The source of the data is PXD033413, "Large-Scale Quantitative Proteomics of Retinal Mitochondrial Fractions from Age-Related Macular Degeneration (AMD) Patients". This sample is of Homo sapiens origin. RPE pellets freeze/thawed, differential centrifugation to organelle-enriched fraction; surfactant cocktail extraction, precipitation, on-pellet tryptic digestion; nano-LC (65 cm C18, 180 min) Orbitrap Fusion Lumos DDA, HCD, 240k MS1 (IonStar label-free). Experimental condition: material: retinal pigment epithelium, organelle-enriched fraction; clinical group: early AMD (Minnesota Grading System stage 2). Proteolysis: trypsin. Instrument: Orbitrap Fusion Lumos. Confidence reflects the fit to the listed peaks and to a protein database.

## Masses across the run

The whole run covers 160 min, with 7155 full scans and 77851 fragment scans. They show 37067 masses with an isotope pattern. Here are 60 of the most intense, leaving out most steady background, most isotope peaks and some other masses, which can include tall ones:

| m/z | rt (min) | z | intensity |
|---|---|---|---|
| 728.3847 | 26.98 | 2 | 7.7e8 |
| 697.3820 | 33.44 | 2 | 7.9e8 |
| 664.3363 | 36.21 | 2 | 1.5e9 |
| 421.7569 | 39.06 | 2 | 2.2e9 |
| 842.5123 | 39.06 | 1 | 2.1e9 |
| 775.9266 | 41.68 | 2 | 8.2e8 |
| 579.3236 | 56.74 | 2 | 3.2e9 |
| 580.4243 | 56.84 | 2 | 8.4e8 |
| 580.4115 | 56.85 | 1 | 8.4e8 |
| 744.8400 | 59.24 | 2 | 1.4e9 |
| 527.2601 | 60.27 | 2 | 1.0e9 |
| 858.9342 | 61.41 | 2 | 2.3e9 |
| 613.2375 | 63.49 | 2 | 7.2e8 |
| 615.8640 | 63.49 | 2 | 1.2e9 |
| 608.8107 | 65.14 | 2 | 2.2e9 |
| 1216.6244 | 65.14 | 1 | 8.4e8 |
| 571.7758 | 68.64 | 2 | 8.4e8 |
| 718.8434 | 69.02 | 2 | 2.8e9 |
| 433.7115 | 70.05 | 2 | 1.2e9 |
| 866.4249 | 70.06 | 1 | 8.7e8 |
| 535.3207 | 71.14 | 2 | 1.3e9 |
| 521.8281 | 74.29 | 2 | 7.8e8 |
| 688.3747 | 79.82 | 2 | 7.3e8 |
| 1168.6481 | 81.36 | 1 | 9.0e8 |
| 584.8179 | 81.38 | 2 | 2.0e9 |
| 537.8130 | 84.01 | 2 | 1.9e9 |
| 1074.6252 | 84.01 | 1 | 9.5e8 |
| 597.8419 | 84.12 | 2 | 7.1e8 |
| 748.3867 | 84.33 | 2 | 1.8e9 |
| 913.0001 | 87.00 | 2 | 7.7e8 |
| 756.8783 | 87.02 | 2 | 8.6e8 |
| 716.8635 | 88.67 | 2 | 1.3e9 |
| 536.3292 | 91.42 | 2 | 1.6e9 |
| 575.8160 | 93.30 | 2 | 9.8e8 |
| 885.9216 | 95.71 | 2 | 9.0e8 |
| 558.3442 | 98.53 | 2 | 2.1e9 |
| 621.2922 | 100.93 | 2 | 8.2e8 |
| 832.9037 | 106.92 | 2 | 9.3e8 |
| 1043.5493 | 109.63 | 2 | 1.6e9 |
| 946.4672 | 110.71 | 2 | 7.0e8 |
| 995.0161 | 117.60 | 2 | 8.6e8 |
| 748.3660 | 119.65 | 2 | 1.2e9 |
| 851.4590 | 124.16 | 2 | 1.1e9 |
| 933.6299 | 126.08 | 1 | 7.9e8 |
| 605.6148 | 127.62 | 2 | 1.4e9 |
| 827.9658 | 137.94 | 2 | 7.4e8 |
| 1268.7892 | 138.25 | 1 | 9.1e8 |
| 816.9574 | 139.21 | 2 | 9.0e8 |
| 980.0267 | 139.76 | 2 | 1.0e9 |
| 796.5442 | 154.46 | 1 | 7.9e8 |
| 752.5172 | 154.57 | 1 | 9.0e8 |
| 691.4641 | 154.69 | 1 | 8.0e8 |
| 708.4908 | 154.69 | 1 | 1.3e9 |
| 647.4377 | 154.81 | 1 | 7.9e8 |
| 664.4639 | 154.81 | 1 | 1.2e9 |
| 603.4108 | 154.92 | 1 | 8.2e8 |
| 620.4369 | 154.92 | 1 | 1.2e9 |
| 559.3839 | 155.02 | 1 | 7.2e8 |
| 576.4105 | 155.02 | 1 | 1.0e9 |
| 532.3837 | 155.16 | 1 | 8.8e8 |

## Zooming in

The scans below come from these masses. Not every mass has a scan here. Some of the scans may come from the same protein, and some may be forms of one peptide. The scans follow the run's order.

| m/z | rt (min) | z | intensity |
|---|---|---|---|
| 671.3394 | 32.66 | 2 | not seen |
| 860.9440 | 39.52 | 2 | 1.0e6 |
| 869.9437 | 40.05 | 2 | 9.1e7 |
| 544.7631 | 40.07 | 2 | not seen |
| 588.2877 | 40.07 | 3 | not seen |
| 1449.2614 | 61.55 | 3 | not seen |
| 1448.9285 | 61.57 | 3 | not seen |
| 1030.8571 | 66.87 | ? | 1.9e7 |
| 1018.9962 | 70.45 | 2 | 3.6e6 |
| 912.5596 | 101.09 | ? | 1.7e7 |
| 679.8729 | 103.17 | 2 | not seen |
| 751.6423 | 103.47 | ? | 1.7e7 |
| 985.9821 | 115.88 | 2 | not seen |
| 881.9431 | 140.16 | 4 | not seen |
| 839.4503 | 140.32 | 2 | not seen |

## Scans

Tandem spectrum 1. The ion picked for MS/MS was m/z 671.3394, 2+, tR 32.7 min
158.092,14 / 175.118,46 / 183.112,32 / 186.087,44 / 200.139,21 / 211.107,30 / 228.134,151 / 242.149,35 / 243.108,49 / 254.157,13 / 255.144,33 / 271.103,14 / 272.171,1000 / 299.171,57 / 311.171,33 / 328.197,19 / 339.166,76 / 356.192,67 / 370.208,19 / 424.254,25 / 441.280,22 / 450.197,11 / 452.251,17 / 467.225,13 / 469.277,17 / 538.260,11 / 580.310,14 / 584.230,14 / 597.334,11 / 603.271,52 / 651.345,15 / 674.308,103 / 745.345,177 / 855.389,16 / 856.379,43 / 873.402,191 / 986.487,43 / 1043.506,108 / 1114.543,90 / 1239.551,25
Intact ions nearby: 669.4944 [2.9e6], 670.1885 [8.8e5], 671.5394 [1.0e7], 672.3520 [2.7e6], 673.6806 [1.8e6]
Best hit: LNAGLQAASEDPR
Posterior probability: 0.98
Fragment annotation: 175.118 -> y1, 272.171 -> y2, 603.271 -> y5, 674.308 -> y6, 745.345 -> y7, 873.402 -> y8, 986.487 -> y9, 1043.506 -> y10, 1114.543 -> y11, 228.134 -> b2, 299.171 -> b3, 356.192 -> b4, 469.277 -> b5, 597.334 -> b6, 158.092 -> y1-NH3, 255.144 -> y2-NH3, 855.389 -> y8-H2O, 856.379 -> y8-NH3, 211.107 -> b2-NH3, 339.166 -> b4-NH3, 452.251 -> b5-NH3, 580.310 -> b6-NH3, 651.345 -> b7-NH3, 200.139 -> a2, 328.197 -> a4, 441.280 -> a5, 186.087 -> internal-NA, 242.149 -> internal-LQ, 243.108 -> internal-NAG, 370.208 -> internal-AGLQ

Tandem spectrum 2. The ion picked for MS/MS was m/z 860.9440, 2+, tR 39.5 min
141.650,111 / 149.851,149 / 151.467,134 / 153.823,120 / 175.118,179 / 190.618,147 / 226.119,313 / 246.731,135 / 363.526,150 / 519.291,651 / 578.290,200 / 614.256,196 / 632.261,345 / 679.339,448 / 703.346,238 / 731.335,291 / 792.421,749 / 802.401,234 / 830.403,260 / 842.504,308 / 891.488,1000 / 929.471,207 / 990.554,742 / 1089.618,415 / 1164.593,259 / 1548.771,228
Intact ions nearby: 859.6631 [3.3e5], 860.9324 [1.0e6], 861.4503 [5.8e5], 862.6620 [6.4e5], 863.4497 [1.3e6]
Best hit: YGAD[Dehydrated]KDVVVLTSSQTR
Posterior probability: 0.20
Could also be: YGADKD[Dehydrated]VVVLTSSQTR - 0.20; anything else - 0.60
Fragment annotation under the best match: 175.118 -> y1, 578.290 -> y5, 679.339 -> y6, 792.421 -> y7, 891.488 -> y8, 990.554 -> y9, 1089.618 -> y10, 632.261 -> b6, 731.335 -> b7, 830.403 -> b8, 929.471 -> b9, 614.256 -> b6-H2O, 226.119 -> internal-D[Dehydrated]K

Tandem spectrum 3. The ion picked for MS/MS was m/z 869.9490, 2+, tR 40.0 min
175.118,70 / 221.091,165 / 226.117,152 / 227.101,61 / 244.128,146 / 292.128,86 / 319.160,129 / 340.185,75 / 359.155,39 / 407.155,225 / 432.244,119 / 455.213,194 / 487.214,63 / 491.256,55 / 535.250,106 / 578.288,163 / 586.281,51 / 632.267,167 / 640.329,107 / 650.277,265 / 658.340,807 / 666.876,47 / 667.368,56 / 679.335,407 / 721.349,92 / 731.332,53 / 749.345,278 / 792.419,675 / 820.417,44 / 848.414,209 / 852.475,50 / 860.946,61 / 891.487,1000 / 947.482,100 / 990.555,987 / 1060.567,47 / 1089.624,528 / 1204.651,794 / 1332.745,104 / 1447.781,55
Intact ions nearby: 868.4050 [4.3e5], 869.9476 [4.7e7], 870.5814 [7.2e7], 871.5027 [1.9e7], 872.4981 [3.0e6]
Best hit: YGADKDVVVLTSSQTR
Posterior probability: 0.99
Fragment annotation: 175.118 -> y1, 491.256 -> y4, 578.288 -> y5, 679.335 -> y6, 792.419 -> y7, 891.487 -> y8, 990.555 -> y9, 1089.624 -> y10, 1204.651 -> y11, 1332.745 -> y12, 666.876 -> y12(2+), 1447.781 -> y13, 221.091 -> b2, 292.128 -> b3, 407.155 -> b4, 535.250 -> b5, 650.277 -> b6, 749.345 -> b7, 848.414 -> b8, 947.482 -> b9, 1060.567 -> b10, 632.267 -> b6-H2O, 731.332 -> b7-H2O, 721.349 -> a7, 820.417 -> a8, 860.946 -> parent-H2O(2+), 244.128 -> internal-DK, 359.155 -> internal-DKD

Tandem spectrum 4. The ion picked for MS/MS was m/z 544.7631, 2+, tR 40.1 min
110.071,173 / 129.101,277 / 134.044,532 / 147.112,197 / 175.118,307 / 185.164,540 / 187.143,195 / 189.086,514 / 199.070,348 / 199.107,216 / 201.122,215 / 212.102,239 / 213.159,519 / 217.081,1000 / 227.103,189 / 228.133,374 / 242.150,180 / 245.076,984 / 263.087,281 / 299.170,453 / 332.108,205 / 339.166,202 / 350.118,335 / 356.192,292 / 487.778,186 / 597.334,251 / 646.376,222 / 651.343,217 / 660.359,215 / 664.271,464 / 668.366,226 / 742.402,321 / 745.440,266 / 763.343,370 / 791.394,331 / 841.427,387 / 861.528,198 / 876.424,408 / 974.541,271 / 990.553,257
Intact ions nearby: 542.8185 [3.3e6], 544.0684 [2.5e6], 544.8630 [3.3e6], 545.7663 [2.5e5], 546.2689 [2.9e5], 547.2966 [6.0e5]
Relative to scan 1, the neutral mass is about 253.15 Da lighter. Recurring here: that scan's b2, b3, b4 and b6. Moved by the same mass: scan 1's y5 to 350.118 (y3 here).
Best hit: LNAGLQAASED
Posterior probability: 0.99
Fragment annotation: 134.044 -> y1, 263.087 -> y2, 350.118 -> y3, 228.133 -> b2, 299.170 -> b3, 356.192 -> b4, 597.334 -> b6, 668.366 -> b7, 245.076 -> y2-H2O, 332.108 -> y3-H2O, 339.166 -> b4-NH3, 651.343 -> b7-NH3, 242.150 -> internal-AGL

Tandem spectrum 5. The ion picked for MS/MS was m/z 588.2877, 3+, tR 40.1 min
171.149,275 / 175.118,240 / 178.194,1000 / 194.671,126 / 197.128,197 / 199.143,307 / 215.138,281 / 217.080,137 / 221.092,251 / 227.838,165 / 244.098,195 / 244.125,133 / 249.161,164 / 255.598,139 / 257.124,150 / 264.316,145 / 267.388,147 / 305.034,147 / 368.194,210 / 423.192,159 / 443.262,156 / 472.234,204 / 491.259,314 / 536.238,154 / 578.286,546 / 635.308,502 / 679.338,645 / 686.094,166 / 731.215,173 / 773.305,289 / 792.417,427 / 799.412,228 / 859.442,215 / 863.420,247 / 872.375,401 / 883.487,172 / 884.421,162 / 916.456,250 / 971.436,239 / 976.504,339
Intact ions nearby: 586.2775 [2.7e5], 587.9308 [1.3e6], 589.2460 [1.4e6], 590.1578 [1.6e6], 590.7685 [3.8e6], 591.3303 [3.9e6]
Against scan 3, the neutral mass is about 23.96 Da heavier. The peaks in common include scan 3's b2, y1, y4, y5, y6 and y7. Shifted by that mass: that scan's b7 to 773.305, b8 to 872.375, b9 to 971.436.
Best hit: YGADKDVVVLTSSQTR, carrying an aluminium ion in place of three protons (+23.958 Da) at an undetermined site
Posterior probability: 0.90
Fragment annotation: 175.118 -> y1, 491.259 -> y4, 578.286 -> y5, 679.338 -> y6, 792.417 -> y7, 221.092 -> b2, 773.305 -> b7, 872.375 -> b8, 971.436 -> b9

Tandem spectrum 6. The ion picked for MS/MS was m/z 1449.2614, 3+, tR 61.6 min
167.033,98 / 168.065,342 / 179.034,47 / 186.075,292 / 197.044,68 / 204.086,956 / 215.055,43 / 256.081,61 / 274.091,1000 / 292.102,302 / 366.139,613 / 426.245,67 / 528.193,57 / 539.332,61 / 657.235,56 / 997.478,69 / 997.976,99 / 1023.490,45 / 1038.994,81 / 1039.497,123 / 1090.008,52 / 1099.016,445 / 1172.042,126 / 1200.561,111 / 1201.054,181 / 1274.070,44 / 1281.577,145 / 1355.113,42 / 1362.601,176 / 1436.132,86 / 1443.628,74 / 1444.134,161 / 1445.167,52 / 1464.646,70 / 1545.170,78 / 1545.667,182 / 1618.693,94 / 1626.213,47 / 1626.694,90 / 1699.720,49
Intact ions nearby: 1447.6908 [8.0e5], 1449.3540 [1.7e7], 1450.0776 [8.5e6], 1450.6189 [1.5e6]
Best hit: unknown

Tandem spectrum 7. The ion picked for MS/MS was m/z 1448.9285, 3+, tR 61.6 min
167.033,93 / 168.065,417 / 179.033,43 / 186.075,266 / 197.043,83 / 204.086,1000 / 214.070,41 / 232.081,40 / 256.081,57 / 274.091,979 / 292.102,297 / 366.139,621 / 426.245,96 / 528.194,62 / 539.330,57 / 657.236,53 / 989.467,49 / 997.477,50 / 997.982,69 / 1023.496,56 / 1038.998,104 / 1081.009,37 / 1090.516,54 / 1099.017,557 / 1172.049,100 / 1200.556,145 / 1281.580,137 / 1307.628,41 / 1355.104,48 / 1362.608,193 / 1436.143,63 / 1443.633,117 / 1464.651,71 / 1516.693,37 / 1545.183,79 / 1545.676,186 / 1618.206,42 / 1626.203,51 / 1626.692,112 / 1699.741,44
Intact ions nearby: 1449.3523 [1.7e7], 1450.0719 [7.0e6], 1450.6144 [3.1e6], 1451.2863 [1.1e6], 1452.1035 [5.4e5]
Best hit: TN[Glycan:HexNAc4Hex5Fuc1NeuAc2]ITQEHFSHMELPGPR
Posterior probability: 0.90
Fragment annotation: 426.245 -> y4, 539.330 -> y5, 1023.496 -> y9, 1307.628 -> y11, 168.065 -> ox HexNAc-2H2O, 186.075 -> ox HexNAc-H2O, 204.086 -> ox HexNAc, 274.091 -> ox NeuAc-H2O, 292.102 -> ox NeuAc, 366.139 -> ox HexHexNAc, 528.194 -> ox Hex2HexNAc, 657.236 -> ox HexHexNAcNeuAc, 997.477 -> Y0(2+), 1099.017 -> Y1(2+), 1172.049 -> Y1+Fuc(2+), 1200.556 -> Y2(2+), 1281.580 -> Y3(2+), 1362.608 -> Y4(2+), 1443.633 -> Y5(2+), 997.982 -> Y0(2+)+i

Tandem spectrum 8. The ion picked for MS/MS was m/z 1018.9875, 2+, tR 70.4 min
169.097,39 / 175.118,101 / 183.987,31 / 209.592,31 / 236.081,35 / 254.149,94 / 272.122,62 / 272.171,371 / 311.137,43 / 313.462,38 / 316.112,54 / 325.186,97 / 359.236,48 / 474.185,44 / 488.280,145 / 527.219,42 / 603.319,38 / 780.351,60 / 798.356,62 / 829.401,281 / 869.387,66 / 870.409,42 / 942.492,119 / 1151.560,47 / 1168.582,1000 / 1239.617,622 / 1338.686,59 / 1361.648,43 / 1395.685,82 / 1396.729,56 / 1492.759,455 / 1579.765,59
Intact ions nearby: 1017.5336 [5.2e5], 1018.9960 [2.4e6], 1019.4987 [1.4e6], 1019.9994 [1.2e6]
Best hit: AAAEDSPGVAPELPEDEAIR
Posterior probability: 0.98
Fragment annotation: 175.118 -> y1, 359.236 -> y3, 488.280 -> y4, 829.401 -> y7, 942.492 -> y8, 1168.582 -> y10, 1239.617 -> y11, 1338.686 -> y12, 1395.685 -> y13, 1492.759 -> y14, 1579.765 -> y15, 798.356 -> b9, 869.387 -> b10, 1151.560 -> y10-NH3, 780.351 -> b9-H2O, 169.097 -> internal-AP, 254.149 -> internal-PGV, 272.122 -> internal-AAE, 316.112 -> internal-AED, 325.186 -> internal-PGVA

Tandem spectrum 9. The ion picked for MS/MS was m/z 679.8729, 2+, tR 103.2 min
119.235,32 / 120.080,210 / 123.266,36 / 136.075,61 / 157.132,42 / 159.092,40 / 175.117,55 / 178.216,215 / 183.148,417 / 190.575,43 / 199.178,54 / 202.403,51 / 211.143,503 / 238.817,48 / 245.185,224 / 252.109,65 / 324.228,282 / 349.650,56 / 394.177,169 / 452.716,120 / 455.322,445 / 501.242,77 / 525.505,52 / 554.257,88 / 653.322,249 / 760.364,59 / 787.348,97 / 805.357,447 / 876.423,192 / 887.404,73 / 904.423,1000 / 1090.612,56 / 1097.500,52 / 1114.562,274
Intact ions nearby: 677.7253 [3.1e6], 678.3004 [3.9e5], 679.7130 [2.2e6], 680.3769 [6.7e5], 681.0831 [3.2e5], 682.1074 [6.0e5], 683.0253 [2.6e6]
Best hit: HNPGGPSSAVPLLL
Posterior probability: 0.90
Fragment annotation: 245.185 -> y2, 455.322 -> y4, 252.109 -> b2, 805.357 -> b9, 904.423 -> b10, 452.716 -> b10(2+), 501.242 -> b11(2+), 1114.562 -> b12, 787.348 -> b9-H2O, 394.177 -> b9-H2O(2+), 887.404 -> b10-NH3, 183.148 -> internal-PL-CO, 211.143 -> internal-PL, 324.228 -> internal-PLL

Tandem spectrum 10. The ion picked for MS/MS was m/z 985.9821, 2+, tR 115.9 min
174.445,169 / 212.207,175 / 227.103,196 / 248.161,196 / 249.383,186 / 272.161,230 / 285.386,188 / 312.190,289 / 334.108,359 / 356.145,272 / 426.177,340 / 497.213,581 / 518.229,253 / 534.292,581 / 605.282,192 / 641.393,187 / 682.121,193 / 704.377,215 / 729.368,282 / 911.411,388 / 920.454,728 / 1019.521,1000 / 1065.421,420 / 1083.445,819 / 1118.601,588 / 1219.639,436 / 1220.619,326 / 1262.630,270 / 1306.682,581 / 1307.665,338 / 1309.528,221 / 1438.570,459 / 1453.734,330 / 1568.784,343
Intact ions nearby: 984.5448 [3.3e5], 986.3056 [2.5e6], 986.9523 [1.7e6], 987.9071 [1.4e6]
Best hit: LASMDFSTVVSEEDLVTK
Posterior probability: 0.99
Fragment annotation: 248.161 -> y2, 704.377 -> y6, 920.454 -> y8, 1019.521 -> y9, 1118.601 -> y10, 1219.639 -> y11, 1306.682 -> y12, 1453.734 -> y13, 1568.784 -> y14, 272.161 -> b3, 518.229 -> b5, 334.108 -> internal-SMD

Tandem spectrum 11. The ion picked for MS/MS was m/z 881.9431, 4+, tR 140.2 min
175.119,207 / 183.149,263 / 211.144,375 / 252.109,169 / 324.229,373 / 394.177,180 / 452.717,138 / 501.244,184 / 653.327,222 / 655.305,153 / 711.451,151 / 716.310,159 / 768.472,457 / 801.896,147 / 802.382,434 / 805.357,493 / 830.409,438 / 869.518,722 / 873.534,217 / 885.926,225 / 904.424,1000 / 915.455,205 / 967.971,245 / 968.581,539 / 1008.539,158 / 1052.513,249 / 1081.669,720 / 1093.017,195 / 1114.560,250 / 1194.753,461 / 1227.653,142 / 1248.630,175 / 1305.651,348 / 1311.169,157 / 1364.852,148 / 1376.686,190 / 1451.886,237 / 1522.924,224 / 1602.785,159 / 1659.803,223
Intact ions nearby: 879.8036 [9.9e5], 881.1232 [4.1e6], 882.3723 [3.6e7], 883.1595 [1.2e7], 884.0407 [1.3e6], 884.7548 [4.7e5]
Against scan 9, the neutral mass is about 2166.01 Da heavier. The peaks in common include scan 9's b2, b9, b10, b10(2+), b11(2+) and b12.
Best hit: HNPGGPSSAVPLLLSYFQGPEAGPVHLFTTYDR
Posterior probability: 0.99
Fragment annotation: 175.119 -> y1, 655.305 -> y5, 915.455 -> y7, 1052.513 -> y8, 1248.630 -> y10, 1305.651 -> y11, 653.327 -> y11(2+), 1376.686 -> y12, 1602.785 -> y14, 801.896 -> y14(2+), 1659.803 -> y15, 830.409 -> y15(2+), 967.971 -> y17(2+), 1093.017 -> y19(2+), 1311.169 -> y23(2+), 252.109 -> b2, 805.357 -> b9, 904.424 -> b10, 452.717 -> b10(2+), 501.244 -> b11(2+), 1114.560 -> b12, 1227.653 -> b13, 885.926 -> y16-NH3(2+), 716.310 -> b8-H2O, 394.177 -> b9-H2O(2+), 183.149 -> internal-PL-CO, 211.144 -> internal-PL, 324.229 -> internal-PLL

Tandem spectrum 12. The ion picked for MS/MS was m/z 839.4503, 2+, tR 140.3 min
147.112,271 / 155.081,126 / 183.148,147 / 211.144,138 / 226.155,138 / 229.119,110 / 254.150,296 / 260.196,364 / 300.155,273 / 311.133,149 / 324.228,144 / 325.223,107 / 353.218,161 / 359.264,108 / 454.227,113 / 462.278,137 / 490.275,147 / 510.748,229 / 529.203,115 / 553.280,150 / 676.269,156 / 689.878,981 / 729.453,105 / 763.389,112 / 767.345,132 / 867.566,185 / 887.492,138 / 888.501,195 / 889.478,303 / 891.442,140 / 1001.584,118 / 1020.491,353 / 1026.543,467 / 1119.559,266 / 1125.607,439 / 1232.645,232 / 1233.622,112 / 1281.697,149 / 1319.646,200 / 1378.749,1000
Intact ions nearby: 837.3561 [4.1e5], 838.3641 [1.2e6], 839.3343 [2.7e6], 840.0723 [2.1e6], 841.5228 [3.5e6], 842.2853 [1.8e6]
Best hit: [Formyl]-SALPGVVHC[Carbamidomethyl]LQEVLK
Posterior probability: 0.45
Could also be: S[Formyl]ALPGVVHC[Carbamidomethyl]LQEVLK - 0.40; anything else - 0.15
Fragment annotation under the best match: 147.112 -> y1, 260.196 -> y2, 359.264 -> y3, 729.453 -> y6, 889.478 -> y7, 1026.543 -> y8, 1125.607 -> y9, 1281.697 -> y11, 1378.749 -> y12, 689.878 -> y12(2+), 300.155 -> b3, 454.227 -> b5, 1319.646 -> b12, 155.081 -> internal-PG, 183.148 -> internal-LP-CO, 211.144 -> internal-LP, 229.119 -> internal-EV, 254.150 -> internal-PGV, 353.218 -> internal-PGVV, 490.275 -> internal-PGVVH

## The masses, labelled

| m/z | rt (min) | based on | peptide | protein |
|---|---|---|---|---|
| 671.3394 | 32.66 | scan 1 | LNAGLQAASEDPR | RBP3 |
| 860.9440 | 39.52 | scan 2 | YGAD[Dehydrated]KDVVVLTSSQTR (only a guess) | RBP3, if the peptide is right |
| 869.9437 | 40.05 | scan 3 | YGADKDVVVLTSSQTR | RBP3 |
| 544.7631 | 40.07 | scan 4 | LNAGLQAASED | RBP3 |
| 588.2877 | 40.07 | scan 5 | YGADKDVVVLTSSQTR with an aluminium ion in place of three protons (+23.958 Da) (unlocalised) | RBP3 |
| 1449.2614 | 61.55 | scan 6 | no label | - |
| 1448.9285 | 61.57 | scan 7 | TN[Glycan:HexNAc4Hex5Fuc1NeuAc2]ITQEHFSHMELPGPR | RBP3 |
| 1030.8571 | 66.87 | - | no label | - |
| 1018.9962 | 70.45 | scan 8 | AAAEDSPGVAPELPEDEAIR | RBP3 |
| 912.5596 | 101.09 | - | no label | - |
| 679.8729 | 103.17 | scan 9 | HNPGGPSSAVPLLL | RBP3 |
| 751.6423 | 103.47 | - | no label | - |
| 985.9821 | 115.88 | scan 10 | LASMDFSTVVSEEDLVTK | RBP3 |
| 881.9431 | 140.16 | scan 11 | HNPGGPSSAVPLLLSYFQGPEAGPVHLFTTYDR | RBP3 |
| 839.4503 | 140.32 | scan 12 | [Formyl]-SALPGVVHC[Carbamidomethyl]LQEVLK (site uncertain) | RBP3 |

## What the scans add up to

- Scans 1, 3, 4, 5, 7, 8, 9, 10, 11 and 12: 9 peptides of Retinol-binding protein 3 (RBP3, P10745). These scans cover residues 221-236, 324-338, 354-384, 403-422, 480-512 and 514-530 of its 1247 residues. Scan 2 may belong here too.